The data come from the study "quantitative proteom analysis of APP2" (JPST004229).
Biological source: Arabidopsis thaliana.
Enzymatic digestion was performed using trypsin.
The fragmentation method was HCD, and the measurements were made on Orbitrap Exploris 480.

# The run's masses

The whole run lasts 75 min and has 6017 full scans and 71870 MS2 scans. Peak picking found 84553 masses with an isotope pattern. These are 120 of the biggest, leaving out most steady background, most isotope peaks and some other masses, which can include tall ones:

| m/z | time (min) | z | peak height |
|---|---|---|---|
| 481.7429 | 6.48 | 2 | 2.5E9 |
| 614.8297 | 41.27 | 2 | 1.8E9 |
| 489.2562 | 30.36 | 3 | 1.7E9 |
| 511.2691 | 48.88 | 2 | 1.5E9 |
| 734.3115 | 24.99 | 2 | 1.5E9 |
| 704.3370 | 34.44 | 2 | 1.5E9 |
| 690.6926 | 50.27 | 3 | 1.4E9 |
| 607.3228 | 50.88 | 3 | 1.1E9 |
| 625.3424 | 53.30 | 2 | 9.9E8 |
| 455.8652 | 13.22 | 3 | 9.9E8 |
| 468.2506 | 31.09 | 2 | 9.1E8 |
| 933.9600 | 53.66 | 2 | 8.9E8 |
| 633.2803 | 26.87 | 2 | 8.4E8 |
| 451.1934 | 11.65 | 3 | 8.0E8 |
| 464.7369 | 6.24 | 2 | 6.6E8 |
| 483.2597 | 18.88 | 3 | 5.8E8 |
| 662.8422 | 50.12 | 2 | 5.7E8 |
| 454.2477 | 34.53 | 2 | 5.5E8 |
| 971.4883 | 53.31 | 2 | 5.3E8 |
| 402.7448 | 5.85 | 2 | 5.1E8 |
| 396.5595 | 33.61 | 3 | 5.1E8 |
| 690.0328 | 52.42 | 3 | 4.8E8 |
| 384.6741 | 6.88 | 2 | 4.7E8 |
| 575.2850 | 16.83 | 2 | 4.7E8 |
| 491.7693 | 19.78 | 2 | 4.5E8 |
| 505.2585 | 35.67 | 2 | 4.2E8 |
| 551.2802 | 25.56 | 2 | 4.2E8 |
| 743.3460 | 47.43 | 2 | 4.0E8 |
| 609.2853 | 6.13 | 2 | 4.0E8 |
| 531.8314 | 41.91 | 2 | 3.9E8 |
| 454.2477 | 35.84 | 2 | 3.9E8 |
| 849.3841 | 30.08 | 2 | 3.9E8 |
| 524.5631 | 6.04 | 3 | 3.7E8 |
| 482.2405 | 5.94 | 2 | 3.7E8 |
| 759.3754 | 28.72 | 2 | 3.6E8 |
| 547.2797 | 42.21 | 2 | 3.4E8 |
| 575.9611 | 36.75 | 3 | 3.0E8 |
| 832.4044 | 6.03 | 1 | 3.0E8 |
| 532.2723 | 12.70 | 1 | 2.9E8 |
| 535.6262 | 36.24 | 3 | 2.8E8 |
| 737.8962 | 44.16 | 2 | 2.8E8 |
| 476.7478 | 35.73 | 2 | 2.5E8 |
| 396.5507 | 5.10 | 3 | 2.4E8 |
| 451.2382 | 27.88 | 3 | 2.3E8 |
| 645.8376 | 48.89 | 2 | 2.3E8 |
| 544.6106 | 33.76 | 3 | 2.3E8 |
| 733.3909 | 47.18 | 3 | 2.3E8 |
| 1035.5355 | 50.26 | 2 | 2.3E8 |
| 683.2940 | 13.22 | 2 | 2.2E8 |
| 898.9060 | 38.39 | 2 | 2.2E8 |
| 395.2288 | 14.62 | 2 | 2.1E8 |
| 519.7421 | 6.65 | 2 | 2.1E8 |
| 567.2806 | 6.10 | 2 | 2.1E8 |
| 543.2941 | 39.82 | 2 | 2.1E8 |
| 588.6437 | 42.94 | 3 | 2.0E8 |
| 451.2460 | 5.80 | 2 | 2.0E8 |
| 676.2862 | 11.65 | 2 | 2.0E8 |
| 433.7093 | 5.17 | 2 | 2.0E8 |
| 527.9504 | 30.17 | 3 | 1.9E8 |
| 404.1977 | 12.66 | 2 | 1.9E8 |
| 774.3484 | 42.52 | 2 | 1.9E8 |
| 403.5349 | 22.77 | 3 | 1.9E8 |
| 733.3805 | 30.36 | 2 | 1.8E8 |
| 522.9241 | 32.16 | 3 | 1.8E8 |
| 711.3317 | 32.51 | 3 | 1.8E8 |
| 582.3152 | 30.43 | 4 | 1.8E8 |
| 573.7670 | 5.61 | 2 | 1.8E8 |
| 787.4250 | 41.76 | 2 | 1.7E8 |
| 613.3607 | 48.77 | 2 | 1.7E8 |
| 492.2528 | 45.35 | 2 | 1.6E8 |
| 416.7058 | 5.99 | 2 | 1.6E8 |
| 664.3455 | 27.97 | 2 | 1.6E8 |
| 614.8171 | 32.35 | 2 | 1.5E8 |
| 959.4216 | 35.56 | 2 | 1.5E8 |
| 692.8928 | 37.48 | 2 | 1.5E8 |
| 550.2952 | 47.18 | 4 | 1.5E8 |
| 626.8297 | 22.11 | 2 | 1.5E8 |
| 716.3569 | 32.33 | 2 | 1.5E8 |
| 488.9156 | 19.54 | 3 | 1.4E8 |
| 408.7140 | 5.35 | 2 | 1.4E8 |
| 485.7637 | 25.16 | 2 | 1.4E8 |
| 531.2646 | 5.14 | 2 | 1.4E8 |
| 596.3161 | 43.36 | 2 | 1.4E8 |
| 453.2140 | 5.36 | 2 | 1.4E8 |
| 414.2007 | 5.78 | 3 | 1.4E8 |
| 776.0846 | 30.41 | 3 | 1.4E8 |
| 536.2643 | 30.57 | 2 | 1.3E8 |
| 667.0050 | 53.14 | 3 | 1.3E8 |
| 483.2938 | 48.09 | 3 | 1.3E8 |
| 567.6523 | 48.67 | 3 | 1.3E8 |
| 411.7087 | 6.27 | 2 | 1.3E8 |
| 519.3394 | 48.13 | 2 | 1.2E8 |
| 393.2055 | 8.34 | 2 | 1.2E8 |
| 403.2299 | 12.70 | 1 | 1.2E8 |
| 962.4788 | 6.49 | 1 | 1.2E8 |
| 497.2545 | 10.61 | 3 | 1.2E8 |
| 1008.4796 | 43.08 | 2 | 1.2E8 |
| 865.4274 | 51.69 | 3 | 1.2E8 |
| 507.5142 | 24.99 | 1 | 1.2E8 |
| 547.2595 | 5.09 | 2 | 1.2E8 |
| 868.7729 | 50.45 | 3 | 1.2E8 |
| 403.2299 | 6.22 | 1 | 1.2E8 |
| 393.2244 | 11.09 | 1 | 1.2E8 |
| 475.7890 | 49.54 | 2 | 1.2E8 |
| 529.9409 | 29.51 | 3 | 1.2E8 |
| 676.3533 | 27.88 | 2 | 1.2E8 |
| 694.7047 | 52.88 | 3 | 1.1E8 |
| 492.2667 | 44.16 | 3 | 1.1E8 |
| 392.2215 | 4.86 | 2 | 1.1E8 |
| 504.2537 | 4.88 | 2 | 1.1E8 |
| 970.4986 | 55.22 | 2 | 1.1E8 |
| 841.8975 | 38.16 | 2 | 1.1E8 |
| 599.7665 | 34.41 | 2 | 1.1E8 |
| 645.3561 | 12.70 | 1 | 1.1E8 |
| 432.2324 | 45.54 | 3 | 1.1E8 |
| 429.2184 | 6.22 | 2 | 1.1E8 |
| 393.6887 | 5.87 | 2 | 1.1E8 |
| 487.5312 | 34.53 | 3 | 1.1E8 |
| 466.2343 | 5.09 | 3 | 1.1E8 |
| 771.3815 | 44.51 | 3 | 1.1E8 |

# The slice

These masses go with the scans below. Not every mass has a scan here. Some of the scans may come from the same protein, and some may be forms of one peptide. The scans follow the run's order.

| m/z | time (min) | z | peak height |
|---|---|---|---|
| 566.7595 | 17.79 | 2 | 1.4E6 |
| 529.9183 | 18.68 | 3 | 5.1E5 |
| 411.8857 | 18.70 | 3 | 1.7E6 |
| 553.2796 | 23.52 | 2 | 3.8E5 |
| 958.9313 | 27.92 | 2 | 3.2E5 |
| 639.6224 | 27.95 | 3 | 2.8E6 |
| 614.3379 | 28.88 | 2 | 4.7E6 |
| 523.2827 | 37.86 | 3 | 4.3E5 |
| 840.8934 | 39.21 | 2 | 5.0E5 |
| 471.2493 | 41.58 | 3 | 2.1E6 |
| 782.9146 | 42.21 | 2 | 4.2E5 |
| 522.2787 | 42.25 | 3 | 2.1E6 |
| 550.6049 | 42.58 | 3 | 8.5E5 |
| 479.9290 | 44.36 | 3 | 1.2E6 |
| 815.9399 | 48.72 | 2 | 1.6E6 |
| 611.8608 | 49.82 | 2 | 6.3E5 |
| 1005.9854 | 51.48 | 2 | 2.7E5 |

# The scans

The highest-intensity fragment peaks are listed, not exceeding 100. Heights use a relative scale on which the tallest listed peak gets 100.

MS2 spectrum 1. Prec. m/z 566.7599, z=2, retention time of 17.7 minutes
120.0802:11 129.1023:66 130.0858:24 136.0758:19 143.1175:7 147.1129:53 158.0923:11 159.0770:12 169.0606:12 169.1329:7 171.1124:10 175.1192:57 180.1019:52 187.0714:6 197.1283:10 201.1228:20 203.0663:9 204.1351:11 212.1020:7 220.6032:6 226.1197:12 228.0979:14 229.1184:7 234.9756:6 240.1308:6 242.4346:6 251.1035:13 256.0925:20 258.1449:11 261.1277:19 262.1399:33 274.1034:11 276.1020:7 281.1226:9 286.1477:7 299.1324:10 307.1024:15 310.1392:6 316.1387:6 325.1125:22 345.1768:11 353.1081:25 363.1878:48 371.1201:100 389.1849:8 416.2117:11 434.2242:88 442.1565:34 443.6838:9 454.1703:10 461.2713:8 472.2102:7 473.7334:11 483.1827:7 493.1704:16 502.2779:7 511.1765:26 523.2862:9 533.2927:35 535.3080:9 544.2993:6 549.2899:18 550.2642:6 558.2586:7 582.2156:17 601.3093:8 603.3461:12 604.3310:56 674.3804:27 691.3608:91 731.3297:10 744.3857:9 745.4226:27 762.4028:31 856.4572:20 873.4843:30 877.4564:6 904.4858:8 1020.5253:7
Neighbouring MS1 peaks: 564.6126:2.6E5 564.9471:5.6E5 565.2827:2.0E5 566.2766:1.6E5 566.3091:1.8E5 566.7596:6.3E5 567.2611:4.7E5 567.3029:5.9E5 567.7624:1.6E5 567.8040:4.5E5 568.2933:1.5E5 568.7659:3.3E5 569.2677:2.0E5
Fragment annotation:
  147.1129 y(1) +K
  262.1399 y(2) +D
  363.1878 y(3) +T
  434.2242 y(4) +A
  533.2927 y(5) +V
  604.3310 y(6) +A
  691.3608 y(7) +S
  762.4028 y(8) +A
  169.0606 b(2) +(-17.03)-QG
  256.0925 b(3) +S
  371.1201 b(4) +D
  442.1565 b(5) +A
  129.1023 y(1)-18
  130.0858 y(1)-17
  345.1768 y(3)-18
  416.2117 y(4)-18
  744.3857 y(8)-18
  353.1081 b(4)-18
  511.1765 b(6)-18
  582.2156 b(7)-18
  228.0979 a(3)
  143.1175 AV-28 internal
  159.0770 AS internal
  171.1124 AV internal
  187.0714 DA internal
  203.0663 SD internal
  258.1449 SAV internal
  274.1034 SDA internal
Putative IDs:
1) (-17.03)-QGSDASAVATDK: 99%
Likely interfering peptide: IM(+15.99)QAAAASNLK (2+, m/z 567.30): b(2) 261.1277, b(3) 389.1849, y(4) 461.2713, y(6) 603.3461, y(7) 674.3804, y(8) 745.4226, y(9) 873.4843

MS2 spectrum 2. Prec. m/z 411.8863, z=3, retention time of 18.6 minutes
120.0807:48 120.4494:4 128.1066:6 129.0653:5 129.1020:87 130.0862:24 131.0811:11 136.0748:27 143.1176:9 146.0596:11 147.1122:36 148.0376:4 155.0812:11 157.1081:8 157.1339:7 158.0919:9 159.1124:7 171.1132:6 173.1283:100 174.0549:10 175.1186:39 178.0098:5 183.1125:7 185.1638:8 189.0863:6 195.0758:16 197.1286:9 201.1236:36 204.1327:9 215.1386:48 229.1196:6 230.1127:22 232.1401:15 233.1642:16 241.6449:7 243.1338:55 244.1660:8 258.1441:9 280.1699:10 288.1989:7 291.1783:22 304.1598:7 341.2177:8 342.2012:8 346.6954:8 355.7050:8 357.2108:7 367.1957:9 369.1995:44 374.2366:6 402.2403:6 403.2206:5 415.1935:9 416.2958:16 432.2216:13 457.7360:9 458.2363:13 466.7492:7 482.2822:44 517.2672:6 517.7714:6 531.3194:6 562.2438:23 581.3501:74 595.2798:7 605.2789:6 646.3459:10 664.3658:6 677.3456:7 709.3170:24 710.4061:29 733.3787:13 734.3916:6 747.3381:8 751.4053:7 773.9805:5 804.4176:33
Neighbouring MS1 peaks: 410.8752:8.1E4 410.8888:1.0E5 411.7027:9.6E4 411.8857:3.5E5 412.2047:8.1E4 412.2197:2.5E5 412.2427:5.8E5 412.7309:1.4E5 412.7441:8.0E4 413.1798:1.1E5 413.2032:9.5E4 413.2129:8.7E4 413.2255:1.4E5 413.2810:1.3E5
Fragment annotation:
  147.1122 y(1) +K
  416.2958 y(3) +LR
  531.3194 y(4) +D
  646.3459 y(5) +D
  733.3787 y(6) +S
  367.1957 y(6)(2+)
  804.4176 y(7) +A
  466.7492 y(8)(2+) +Q
  517.2672 y(9)(2+) +T
  201.1236 b(2) +SL
  129.1020 y(1)-18
  130.0862 y(1)-17
  457.7360 y(8)-18(2+)
  458.2363 y(8)-17(2+)
  183.1125 b(2)-18
  173.1283 a(2)
  517.7714 y(9)(2+) 13C
Putative IDs:
1) SLTQASDDLRK: 99%

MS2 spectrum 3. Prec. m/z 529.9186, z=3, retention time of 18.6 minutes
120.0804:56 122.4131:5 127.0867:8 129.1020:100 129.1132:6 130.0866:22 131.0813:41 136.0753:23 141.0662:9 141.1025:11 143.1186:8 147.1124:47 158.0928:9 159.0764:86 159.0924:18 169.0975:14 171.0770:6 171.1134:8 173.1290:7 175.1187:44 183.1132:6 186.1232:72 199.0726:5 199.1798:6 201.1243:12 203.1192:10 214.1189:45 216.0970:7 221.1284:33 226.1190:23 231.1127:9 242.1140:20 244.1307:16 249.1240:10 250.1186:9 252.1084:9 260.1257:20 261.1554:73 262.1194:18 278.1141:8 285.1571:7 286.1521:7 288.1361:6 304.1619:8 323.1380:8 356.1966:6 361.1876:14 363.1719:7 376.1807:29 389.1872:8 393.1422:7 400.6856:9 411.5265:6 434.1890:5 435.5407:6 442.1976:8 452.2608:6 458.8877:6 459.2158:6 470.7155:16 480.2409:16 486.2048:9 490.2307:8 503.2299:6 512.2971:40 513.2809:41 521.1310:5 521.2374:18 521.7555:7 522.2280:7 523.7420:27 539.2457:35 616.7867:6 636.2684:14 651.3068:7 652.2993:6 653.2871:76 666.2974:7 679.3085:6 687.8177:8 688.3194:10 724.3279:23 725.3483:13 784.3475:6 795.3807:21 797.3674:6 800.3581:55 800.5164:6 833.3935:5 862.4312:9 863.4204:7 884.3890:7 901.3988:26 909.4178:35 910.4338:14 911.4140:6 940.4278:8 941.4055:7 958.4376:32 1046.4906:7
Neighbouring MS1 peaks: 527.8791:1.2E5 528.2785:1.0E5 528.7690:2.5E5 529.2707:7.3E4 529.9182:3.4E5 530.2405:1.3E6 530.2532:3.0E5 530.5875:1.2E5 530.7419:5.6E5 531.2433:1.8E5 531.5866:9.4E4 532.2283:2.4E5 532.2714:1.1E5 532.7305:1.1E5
Fragment annotation:
  175.1187 y(1) +R
  490.2307 y(4) +AED
  724.3279 y(6) +PH
  795.3807 y(7) +A
  909.4178 y(8) +N
  1046.4906 y(9) +H
  523.7420 y(9)(2+)
  616.7867 y(10)(2+) +W
  652.2993 y(11)(2+) +A
  687.8177 y(12)(2+) +A
  214.1189 b(2) +NV
  285.1571 b(3) +A
  356.1966 b(4) +A
  158.0928 y(1)-17
  389.1872 y(7)-18(2+)
  679.3085 y(12)-17(2+)
  186.1232 a(2)
  129.1132 immonium R
  159.0924 immonium W
  688.3194 y(12)(2+) 13C
Putative IDs:
1) NVAAWHNAPHAEDR: 98%
Likely interfering peptide: TGTFNYDNK (2+, m/z 530.24): y(1) 147.1124, b(2) 159.0764, b(3) 260.1257, y(2) 261.1554, y(3) 376.1807, b(5) 521.2374, y(4) 539.2457, y(5) 653.2871, y(6) 800.3581

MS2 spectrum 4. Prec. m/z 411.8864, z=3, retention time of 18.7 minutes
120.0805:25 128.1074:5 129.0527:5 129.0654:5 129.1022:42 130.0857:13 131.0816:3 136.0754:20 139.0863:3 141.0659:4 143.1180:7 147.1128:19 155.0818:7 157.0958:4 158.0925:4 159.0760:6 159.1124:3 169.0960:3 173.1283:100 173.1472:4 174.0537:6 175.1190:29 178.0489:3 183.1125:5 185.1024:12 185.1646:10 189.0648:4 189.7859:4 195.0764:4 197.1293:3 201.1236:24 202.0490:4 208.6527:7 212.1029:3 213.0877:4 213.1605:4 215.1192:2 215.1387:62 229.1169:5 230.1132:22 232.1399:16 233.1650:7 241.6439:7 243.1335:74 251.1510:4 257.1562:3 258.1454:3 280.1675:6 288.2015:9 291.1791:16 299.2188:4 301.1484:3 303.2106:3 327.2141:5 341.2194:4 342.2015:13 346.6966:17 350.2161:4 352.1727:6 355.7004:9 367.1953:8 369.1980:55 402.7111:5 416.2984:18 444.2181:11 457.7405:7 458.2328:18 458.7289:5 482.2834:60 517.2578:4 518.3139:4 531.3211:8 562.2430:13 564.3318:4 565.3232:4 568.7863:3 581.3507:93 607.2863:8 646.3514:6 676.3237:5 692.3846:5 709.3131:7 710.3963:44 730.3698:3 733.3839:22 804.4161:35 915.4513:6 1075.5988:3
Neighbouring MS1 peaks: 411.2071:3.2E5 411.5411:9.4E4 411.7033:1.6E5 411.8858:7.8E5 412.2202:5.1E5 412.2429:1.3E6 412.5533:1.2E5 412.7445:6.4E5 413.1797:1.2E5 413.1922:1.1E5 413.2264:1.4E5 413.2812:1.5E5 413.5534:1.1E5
The same precursor as scan 2 and at about the same time. Recurring here: that scan's b(2), y(1), y(3), y(4), y(5), y(6), y(6)(2+) and y(7).
Fragment annotation:
  147.1128 y(1) +K
  303.2106 y(2) +R
  416.2984 y(3) +L
  208.6527 y(3)(2+)
  531.3211 y(4) +D
  646.3514 y(5) +D
  733.3839 y(6) +S
  367.1953 y(6)(2+)
  804.4161 y(7) +A
  402.7111 y(7)(2+)
  201.1236 b(2) +SL
  129.1022 y(1)-18
  130.0857 y(1)-17
  915.4513 y(8)-17
  457.7405 y(8)-18(2+)
  458.2328 y(8)-17(2+)
  183.1125 b(2)-18
  173.1283 a(2)
  301.1484 TQA internal
Putative IDs:
1) SLTQASDDLRK: 99%

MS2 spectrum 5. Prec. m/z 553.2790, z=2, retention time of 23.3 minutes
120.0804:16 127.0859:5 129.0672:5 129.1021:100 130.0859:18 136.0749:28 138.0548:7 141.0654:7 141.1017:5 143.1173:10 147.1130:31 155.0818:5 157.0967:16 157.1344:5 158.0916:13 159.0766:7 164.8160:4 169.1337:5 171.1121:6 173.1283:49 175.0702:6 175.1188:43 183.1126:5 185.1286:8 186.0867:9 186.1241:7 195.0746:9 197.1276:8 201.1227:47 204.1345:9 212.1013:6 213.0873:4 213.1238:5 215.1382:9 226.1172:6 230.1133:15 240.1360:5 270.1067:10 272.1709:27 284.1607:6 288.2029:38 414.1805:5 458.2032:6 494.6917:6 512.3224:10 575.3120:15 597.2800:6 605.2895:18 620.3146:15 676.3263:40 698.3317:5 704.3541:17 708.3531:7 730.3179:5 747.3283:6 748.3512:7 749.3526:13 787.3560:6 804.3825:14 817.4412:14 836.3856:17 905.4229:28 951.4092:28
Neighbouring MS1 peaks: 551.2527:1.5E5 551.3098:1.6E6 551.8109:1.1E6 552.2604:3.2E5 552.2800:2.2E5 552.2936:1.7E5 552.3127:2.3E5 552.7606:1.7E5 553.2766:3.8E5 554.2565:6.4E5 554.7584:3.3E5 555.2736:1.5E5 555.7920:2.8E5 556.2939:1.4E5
Compared with scan 2, this peptide measures about 128.09 Da lighter. Shared peaks include that scan's b(2). Shifted by that mass: that scan's y(3) to 288.2029 (y(2) here), y(6) to 605.2895 (y(5) here), y(7) to 676.3263 (y(6) here).
Fragment annotation:
  175.1188 y(1) +R
  288.2029 y(2) +L
  605.2895 y(5) +SDD
  676.3263 y(6) +A
  804.3825 y(7) +Q
  905.4229 y(8) +T
  201.1227 b(2) +SL
  158.0916 y(1)-17
  787.3560 y(7)-17
  183.1126 b(2)-18
  284.1607 b(3)-18
  173.1283 a(2)
Putative IDs:
1) SLTQASDDLR: 99%
Likely interfering peptide: GVDSESFNPR (2+, m/z 554.26): b(2) 157.0967, y(2) 272.1709, y(5) 620.3146, y(6) 749.3526, y(7) 836.3856, y(8) 951.4092

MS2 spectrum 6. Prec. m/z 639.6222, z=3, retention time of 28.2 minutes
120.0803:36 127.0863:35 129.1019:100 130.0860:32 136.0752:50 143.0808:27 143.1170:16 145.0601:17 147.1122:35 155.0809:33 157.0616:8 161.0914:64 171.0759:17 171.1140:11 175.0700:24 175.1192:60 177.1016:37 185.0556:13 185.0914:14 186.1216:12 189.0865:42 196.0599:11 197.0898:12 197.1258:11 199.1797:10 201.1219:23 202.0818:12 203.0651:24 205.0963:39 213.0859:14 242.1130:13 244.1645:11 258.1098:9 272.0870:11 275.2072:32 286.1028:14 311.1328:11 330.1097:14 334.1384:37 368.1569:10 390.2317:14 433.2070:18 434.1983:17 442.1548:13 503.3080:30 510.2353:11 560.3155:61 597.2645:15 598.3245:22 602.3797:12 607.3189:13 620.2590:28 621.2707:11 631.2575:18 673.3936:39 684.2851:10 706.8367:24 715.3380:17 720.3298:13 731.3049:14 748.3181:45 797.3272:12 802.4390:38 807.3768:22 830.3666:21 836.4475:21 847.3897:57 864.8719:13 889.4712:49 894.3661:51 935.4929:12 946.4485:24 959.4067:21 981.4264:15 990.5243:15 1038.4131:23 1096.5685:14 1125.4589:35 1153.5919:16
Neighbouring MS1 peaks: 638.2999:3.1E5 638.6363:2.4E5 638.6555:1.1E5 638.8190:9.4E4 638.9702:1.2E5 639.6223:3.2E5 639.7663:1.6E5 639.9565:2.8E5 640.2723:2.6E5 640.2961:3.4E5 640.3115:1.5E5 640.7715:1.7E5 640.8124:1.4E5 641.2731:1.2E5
Fragment annotation:
  147.1122 y(1) +K
  275.2072 y(2) +K
  390.2317 y(3) +D
  602.3797 y(5) +VL
  836.4475 y(7) +SM(+15.99)
  1096.5685 y(9) +PY
  1153.5919 y(10) +G
  706.8367 y(13)(2+) +GSD
  807.3768 y(15)(2+) +SN
  189.0865 b(2) +TS
  129.1019 y(1)-18
  130.0860 y(1)-17
  171.0759 b(2)-18
  286.1028 b(3)-18
  161.0914 a(2)
  136.0752 immonium Y
Putative IDs:
1) TSDSNGSDGPYSM(+15.99)VLDKK: 99%
Likely interfering peptide: GFEVVQSDDAGR (2+, m/z 640.30): y(1) 175.1192, b(2) 205.0963, b(3) 334.1384, b(4) 433.2070, y(6) 620.2590, y(7) 748.3181, y(8) 847.3897

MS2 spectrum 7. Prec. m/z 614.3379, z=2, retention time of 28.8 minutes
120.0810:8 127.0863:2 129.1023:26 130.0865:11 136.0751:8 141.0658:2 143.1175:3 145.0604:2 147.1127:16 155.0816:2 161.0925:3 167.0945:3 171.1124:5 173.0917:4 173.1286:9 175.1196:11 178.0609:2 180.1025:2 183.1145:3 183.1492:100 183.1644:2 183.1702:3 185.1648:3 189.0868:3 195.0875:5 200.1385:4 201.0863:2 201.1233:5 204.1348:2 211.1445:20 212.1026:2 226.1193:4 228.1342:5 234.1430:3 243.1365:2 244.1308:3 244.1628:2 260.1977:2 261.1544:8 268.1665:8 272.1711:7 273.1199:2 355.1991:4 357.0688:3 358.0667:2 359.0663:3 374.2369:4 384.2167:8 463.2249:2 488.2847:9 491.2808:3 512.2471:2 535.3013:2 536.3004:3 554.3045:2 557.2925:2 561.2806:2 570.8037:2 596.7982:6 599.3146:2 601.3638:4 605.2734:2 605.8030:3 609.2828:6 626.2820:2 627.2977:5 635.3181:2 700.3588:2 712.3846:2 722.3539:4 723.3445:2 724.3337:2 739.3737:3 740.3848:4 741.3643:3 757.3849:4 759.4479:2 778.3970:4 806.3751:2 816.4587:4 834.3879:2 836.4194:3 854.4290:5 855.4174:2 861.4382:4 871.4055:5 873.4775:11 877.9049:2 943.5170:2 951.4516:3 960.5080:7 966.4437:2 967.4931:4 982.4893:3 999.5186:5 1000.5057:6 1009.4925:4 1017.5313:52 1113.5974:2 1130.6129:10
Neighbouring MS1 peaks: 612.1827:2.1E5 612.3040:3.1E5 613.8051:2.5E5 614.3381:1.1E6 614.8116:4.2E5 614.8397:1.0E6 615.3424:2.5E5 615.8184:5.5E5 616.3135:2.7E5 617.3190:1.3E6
Fragment annotation:
  147.1127 y(1) +K
  261.1544 y(2) +N
  374.2369 y(3) +L
  488.2847 y(4) +N
  601.3638 y(5) +L
  759.4479 y(7) +GT
  816.4587 y(8) +G
  873.4775 y(9) +G
  960.5080 y(10) +S
  1017.5313 y(11) +G
  1130.6129 y(12) +I
  211.1445 b(2) +PI
  268.1665 b(3) +G
  355.1991 b(4) +S
  627.2977 b(8)
  740.3848 b(9) +L
  854.4290 b(10) +N
  129.1023 y(1)-18
  130.0865 y(1)-17
  244.1308 y(2)-17
  999.5186 y(11)-18
  1000.5057 y(11)-17
  1113.5974 y(12)-17
  557.2925 y(12)-17(2+)
  836.4194 b(10)-18
  183.1492 a(2)
  599.3146 a(8)
  143.1175 IG-28 internal
  145.0604 GS internal
  171.1124 IG internal
  200.1385 LN-28 internal
  228.1342 LN internal
  273.1199 GGGT internal
Putative IDs:
1) PIGSGGGTLNLNK: 99%

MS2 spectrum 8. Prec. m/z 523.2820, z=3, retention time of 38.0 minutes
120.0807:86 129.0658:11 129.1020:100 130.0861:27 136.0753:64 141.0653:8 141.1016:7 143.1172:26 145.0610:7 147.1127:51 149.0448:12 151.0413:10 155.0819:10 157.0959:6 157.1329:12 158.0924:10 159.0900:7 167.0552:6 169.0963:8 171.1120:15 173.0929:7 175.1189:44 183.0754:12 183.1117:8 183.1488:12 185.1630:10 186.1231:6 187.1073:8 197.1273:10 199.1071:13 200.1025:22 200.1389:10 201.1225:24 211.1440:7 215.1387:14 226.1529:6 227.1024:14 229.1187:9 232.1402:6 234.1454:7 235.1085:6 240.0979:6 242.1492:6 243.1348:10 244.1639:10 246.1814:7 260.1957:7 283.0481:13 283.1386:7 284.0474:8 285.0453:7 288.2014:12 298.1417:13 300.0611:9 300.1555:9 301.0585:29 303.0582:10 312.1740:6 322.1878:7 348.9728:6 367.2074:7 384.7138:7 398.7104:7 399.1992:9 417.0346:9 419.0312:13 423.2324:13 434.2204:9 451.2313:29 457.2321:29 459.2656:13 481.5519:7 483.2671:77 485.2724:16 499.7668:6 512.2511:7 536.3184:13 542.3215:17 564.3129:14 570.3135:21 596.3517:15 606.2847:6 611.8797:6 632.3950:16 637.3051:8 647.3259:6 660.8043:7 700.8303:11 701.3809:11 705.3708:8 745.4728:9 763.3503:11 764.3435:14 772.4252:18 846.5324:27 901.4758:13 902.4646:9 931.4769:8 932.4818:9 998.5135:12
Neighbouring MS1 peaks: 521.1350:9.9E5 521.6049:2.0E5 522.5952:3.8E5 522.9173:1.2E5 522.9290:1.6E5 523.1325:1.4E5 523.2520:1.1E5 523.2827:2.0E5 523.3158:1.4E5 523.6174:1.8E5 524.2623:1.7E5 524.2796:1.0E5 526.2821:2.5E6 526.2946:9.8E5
Fragment annotation:
  175.1189 y(1) +R
  232.1402 y(2) +G
  459.2656 y(4) +LN
  701.3809 y(6) +EL
  772.4252 y(7) +A
  901.4758 y(8) +E
  998.5135 y(9) +P
  499.7668 y(9)(2+)
  457.2321 b(3) +RYH
  229.1187 b(3)(2+)
  570.3135 b(4) +L
  398.7104 b(6)(2+) +PE
  434.2204 b(7)(2+) +A
  158.0924 y(1)-17
  542.3215 a(4)
  136.0753 immonium Y
Putative IDs:
1) RYHLPEAELLNGR: 99%

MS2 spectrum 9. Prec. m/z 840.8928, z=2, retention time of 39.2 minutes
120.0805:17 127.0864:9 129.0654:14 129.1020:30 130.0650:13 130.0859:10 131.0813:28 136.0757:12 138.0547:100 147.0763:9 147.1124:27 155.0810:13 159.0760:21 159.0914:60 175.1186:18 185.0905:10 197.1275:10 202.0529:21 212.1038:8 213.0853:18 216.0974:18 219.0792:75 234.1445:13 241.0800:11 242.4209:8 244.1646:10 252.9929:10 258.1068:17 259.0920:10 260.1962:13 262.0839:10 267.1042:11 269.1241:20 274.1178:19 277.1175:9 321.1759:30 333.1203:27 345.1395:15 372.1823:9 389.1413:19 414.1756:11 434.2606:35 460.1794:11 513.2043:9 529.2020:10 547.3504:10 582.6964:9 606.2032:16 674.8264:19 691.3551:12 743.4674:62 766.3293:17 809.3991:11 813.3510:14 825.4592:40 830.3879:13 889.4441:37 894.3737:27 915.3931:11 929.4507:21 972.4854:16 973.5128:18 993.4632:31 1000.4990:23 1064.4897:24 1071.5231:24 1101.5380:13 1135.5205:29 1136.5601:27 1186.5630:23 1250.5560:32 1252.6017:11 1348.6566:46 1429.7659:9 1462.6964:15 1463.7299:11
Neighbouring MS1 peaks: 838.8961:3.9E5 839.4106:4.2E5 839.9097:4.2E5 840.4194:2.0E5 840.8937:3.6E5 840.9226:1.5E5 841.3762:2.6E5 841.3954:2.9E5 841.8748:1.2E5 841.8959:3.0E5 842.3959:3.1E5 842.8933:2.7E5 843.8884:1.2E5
Fragment annotation:
  147.1124 y(1) +K
  234.1445 y(2) +S
  321.1759 y(3) +S
  434.2606 y(4) +L
  547.3504 y(5) +I
  743.4674 y(7) +PV
  973.5128 y(9) +DD
  1348.6566 y(12) +PDY
  674.8264 y(12)(2+)
  1462.6964 y(13) +N
  219.0792 b(2) +AM(+15.99)
  333.1203 b(3) +N
  129.1020 y(1)-18
  130.0859 y(1)-17
  155.0810 b(2)-64
  269.1241 b(3)-64
  606.2032 PDYDD internal
  136.0757 immonium Y
Putative IDs:
1) AM(+15.99)NPDYDDPVILSSK: 99%
Likely interfering peptide: SASWDAAVQDM(+15.99)EDLK (2+, m/z 841.37): b(2) 159.0760, y(2) 260.1962, y(6) 766.3293, y(9) 1064.4897, y(10) 1135.5205, y(11) 1250.5560

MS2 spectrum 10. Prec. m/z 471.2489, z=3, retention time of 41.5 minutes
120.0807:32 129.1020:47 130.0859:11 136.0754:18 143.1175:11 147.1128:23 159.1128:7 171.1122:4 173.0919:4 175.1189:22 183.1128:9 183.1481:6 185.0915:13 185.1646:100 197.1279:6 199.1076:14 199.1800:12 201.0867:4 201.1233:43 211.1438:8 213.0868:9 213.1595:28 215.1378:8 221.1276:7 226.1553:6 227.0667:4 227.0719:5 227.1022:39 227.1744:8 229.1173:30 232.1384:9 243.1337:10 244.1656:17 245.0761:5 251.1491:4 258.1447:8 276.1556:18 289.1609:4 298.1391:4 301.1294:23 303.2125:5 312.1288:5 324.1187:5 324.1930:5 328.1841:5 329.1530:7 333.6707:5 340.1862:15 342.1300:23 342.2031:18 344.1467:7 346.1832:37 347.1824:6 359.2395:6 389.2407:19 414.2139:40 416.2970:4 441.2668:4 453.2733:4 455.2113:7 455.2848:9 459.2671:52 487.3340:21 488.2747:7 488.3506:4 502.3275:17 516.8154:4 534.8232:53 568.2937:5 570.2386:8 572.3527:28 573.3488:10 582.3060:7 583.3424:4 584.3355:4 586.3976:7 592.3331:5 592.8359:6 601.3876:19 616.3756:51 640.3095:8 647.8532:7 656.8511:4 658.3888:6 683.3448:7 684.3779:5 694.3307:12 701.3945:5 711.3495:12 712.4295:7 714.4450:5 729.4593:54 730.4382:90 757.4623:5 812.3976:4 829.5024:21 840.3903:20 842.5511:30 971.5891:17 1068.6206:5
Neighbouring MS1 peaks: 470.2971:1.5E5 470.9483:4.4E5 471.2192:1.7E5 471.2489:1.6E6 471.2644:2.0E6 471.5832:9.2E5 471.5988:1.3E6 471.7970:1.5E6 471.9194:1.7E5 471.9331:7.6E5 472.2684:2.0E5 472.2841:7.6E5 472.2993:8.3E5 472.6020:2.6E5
Compared with scan 8, the neutral mass is about 156.10 Da lighter. Shared peaks include scan 8's y(1), y(2), y(4) and y(6). Shifted by that mass: that scan's b(3) to 301.1294 (b(2) here), b(4) to 414.2139 (b(3) here).
Fragment annotation:
  175.1189 y(1) +R
  232.1384 y(2) +G
  346.1832 y(3) +N
  459.2671 y(4) +L
  572.3527 y(5) +L
  701.3945 y(6) +E
  301.1294 b(2) +YH
  414.2139 b(3) +L
  640.3095 b(5) +PE
  711.3495 b(6) +A
  840.3903 b(7) +E
  329.1530 y(3)-17
  812.3976 a(7)
  136.0754 immonium Y
Putative IDs:
1) YHLPEAELLNGR: 99%

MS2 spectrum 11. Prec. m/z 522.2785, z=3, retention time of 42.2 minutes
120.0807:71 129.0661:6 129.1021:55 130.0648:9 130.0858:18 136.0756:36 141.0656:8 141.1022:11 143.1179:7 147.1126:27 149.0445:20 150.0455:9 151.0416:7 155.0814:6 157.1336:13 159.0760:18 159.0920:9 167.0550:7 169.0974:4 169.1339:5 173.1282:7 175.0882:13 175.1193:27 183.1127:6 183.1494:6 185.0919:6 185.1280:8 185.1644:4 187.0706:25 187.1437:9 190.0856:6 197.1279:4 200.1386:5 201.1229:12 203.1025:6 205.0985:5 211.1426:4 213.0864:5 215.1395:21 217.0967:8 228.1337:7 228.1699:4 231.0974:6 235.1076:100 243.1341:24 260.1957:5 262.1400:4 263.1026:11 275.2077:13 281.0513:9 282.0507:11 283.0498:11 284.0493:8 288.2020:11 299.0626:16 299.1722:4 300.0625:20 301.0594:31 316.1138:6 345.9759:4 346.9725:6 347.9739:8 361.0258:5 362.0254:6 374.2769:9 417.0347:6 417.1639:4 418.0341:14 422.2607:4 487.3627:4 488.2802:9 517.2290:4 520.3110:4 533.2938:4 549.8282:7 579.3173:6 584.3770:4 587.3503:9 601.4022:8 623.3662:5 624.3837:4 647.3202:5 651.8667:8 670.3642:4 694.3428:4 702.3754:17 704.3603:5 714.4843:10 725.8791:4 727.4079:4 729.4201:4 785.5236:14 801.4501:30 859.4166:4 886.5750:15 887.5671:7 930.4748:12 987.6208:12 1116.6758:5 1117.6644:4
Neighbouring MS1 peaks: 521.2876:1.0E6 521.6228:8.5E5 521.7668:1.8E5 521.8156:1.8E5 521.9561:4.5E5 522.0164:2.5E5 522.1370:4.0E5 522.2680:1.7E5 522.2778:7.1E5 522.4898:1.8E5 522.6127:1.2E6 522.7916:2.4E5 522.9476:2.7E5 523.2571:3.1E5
Fragment annotation:
  147.1126 y(1) +K
  275.2077 y(2) +K
  374.2769 y(3) +V
  487.3627 y(4) +I
  601.4022 y(5) +N
  714.4843 y(6) +L
  785.5236 y(7) +A
  886.5750 y(8) +T
  987.6208 y(9) +T
  651.8667 y(12)(2+) +GEE
  263.1026 b(2) +DF
  129.1021 y(1)-18
  130.0858 y(1)-17
  584.3770 y(5)-17
  549.8282 y(10)-18(2+)
  235.1076 a(2)
  299.1722 ALN internal
  316.1138 GEE internal
  417.1639 GEET internal
  120.0807 immonium F
Putative IDs:
1) DFGEETTALNIVKK: 99%
Likely interfering peptide: LEVDVAELR (2+, m/z 522.29): y(1) 175.1193, b(2) 243.1341, y(2) 288.2020, y(4) 488.2802, y(5) 587.3503, y(6) 702.3754, y(7) 801.4501

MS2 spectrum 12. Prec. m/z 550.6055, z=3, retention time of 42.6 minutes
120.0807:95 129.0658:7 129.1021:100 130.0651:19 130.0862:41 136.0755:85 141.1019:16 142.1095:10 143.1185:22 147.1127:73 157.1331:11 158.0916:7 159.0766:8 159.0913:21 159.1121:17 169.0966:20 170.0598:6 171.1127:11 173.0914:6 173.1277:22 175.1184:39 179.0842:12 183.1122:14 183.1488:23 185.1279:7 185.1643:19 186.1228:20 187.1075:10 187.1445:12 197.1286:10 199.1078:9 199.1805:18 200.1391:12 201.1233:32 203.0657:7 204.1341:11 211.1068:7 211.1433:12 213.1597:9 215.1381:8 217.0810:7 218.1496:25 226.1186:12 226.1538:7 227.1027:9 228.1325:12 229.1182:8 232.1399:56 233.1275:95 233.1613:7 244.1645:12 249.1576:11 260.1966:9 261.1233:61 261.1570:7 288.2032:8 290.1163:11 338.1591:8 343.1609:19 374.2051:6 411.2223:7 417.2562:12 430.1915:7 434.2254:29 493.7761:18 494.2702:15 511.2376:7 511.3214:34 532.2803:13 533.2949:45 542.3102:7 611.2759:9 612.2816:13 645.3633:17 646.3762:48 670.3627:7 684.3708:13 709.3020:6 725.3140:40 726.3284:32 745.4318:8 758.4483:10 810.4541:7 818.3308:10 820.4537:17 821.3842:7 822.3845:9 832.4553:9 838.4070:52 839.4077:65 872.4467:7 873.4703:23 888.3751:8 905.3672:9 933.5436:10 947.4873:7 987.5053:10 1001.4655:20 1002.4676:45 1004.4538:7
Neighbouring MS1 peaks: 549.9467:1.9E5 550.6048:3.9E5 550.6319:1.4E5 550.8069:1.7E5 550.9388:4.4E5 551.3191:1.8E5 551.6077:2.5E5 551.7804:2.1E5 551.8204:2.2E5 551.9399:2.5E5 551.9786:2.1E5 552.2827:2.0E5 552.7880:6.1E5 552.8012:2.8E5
Fragment annotation:
  147.1127 y(1) +K
  218.1496 y(2) +A
  434.2254 y(4) +SE
  533.2949 y(5) +V
  646.3762 y(6) +I
  745.4318 y(7) +V
  947.4873 y(9) +DS
  818.3308 b(7)
  905.3672 b(8) +S
  129.1021 y(1)-18
  130.0862 y(1)-17
  200.1391 y(2)-18
  201.1233 y(2)-17
  159.0913 immonium W
Putative IDs:
1) DGKTDWDSVIVSEAK: 99%

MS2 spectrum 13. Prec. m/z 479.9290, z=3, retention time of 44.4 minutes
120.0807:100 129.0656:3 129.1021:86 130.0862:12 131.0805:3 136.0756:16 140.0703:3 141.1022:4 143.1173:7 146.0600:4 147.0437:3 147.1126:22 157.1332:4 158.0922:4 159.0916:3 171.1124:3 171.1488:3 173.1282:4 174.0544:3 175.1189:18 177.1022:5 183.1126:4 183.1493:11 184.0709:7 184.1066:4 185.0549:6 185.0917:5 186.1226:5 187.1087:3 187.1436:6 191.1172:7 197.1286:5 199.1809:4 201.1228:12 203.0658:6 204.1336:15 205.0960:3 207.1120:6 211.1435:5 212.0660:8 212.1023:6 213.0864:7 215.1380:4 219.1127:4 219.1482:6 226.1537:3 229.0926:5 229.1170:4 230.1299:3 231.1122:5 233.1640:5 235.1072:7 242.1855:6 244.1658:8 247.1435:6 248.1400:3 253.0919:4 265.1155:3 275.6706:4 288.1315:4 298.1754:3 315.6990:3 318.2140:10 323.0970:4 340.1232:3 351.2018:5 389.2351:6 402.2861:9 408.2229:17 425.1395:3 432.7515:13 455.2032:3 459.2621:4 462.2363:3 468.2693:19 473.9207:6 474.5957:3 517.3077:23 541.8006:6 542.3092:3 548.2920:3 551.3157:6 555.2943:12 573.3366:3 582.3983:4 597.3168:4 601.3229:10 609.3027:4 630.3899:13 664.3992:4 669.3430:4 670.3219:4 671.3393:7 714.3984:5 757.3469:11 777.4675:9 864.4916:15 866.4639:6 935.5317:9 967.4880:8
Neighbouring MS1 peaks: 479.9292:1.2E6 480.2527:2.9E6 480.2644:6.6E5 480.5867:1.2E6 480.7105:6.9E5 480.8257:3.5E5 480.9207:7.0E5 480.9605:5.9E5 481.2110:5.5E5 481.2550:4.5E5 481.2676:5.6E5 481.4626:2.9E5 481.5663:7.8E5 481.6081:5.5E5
Fragment annotation:
  147.1126 y(1) +K
  204.1336 y(2) +G
  351.2018 y(3) +F
  408.2229 y(4) +G
  555.2943 y(5) +F
  670.3219 y(6) +D
  757.3469 y(7) +S
  967.4880 y(9) +PL
  548.2920 y(10)(2+) +K
  129.1021 y(1)-18
  130.0862 y(1)-17
  186.1226 y(2)-18
  187.1087 y(2)-17
  212.1023 b(2)-18
  213.0864 b(2)-17
  551.3157 b(5)-17
  275.6706 b(5)-18(2+)
  664.3992 b(6)-17
  866.4639 b(8)-17
  609.3027 b(11)-17(2+)
  473.9207 prec-18(3+)
  298.1754 PLS internal
  120.0807 immonium F
Putative IDs:
1) QTLKPLSDFGFGK: 99%

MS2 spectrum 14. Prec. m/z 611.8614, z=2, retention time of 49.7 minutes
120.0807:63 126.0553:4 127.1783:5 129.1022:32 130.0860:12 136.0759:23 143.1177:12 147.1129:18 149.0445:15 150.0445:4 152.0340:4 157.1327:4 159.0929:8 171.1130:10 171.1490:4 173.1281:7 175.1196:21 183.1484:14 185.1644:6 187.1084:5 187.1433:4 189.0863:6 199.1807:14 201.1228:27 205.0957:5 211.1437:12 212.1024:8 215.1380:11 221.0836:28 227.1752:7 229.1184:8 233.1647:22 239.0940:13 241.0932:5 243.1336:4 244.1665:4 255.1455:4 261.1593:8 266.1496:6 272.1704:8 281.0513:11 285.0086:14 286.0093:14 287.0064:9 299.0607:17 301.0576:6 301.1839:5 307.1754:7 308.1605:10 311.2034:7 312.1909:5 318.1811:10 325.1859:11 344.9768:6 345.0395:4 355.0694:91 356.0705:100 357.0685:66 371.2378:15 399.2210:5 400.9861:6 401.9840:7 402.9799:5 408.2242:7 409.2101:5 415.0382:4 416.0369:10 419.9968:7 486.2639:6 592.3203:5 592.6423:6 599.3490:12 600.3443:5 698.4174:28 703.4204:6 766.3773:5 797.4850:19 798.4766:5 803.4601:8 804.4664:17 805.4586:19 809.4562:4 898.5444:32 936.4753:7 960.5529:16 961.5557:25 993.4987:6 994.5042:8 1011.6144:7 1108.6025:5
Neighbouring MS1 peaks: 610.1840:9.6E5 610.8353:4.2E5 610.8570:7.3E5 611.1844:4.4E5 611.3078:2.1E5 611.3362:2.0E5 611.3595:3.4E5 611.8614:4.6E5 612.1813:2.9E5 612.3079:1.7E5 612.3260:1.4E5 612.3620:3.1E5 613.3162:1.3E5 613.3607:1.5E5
Fragment annotation:
  175.1196 y(1) +R
  272.1704 y(2) +P
  371.2378 y(3) +V
  486.2639 y(4) +D
  599.3490 y(5) +L
  698.4174 y(6) +V
  797.4850 y(7) +V
  1011.6144 y(9) +LT
  212.1024 b(2) +NP
  325.1859 b(3) +L
  255.1455 y(2)-17
  307.1754 b(3)-18
  308.1605 b(3)-17
  408.2242 b(4)-18
  409.2101 b(4)-17
Putative IDs:
1) NPLTVVLDVPR: 99%

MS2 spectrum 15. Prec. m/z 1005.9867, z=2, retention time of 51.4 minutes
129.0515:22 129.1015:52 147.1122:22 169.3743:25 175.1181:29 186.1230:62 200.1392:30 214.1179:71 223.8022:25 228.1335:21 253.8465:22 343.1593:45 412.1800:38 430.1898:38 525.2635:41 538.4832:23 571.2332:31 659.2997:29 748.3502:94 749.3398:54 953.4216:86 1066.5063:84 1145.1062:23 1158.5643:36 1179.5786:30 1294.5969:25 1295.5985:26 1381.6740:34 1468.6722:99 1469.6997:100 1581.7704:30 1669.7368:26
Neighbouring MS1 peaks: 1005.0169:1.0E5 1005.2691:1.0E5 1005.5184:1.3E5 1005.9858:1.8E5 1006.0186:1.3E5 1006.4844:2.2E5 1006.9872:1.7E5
Fragment annotation:
  175.1181 y(1) +R
  749.3398 y(7)
  953.4216 y(9) +GF
  1066.5063 y(10) +L
  1179.5786 y(11) +I
  1381.6740 y(13) +SD
  1468.6722 y(14) +S
  1581.7704 y(15) +I
  214.1179 b(2) +NV
  343.1593 b(3) +E
  430.1898 b(4) +S
  412.1800 b(4)-18
  525.2635 b(5)-18
  186.1230 a(2)
Putative IDs:
1) NVESISSDILGFTGDEATR: 99%

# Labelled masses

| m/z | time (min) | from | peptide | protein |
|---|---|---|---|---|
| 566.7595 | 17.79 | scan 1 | (-17.03)-QGSDASAVATDK | ndhS |
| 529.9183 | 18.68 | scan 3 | NVAAWHNAPHAEDR | SFR2 |
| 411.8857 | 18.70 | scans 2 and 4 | SLTQASDDLRK | TGD2 |
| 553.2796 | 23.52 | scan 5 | SLTQASDDLR | TGD2 |
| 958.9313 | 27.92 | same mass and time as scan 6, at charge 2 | TSDSNGSDGPYSM(+15.99)VLDKK | At1g78830 |
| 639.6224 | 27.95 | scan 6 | TSDSNGSDGPYSM(+15.99)VLDKK | At1g78830 |
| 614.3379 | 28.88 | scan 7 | PIGSGGGTLNLNK | At1g78830 (or a close relative) |
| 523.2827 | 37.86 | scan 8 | RYHLPEAELLNGR | LIL3.2 (or a close relative) |
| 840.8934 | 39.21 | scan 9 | AM(+15.99)NPDYDDPVILSSK | DRG3 |
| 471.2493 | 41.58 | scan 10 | YHLPEAELLNGR | LIL3.2 (or a close relative) |
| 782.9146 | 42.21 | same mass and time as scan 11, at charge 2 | DFGEETTALNIVKK | RPS12C |
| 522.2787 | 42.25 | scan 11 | DFGEETTALNIVKK | RPS12C |
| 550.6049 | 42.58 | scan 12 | DGKTDWDSVIVSEAK | LIL3.2 |
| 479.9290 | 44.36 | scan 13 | QTLKPLSDFGFGK | TGD2 |
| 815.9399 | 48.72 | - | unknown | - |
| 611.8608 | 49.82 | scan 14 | NPLTVVLDVPR | TGD2 |
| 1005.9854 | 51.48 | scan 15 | NVESISSDILGFTGDEATR | TGD2 |

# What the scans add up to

- Scans 2, 4, 5, 13, 14 and 15: 5 peptides of Protein TRIGALACTOSYLDIACYLGLYCEROL 2, chloroplastic (TGD2, Q9LTR2). These scans cover residues 64-74, 79-91, 312-322 and 349-367 of its 381 residues.
- Scans 6 and 7: 2 peptides of EP1-like glycoprotein 2 (At1g78830, Q9ZVA2). These scans cover residues 187-204 and 273-285 of its 455 residues. 1 of the peptides could also come from a close relative.
- Scans 8, 10 and 12: 3 peptides of Light-harvesting complex-like protein 3 isotype 2, chloroplastic (LIL3.2, Q6NKS4). These scans cover residues 117-131 and 164-176 of its 258 residues. 2 of the peptides could also come from a close relative.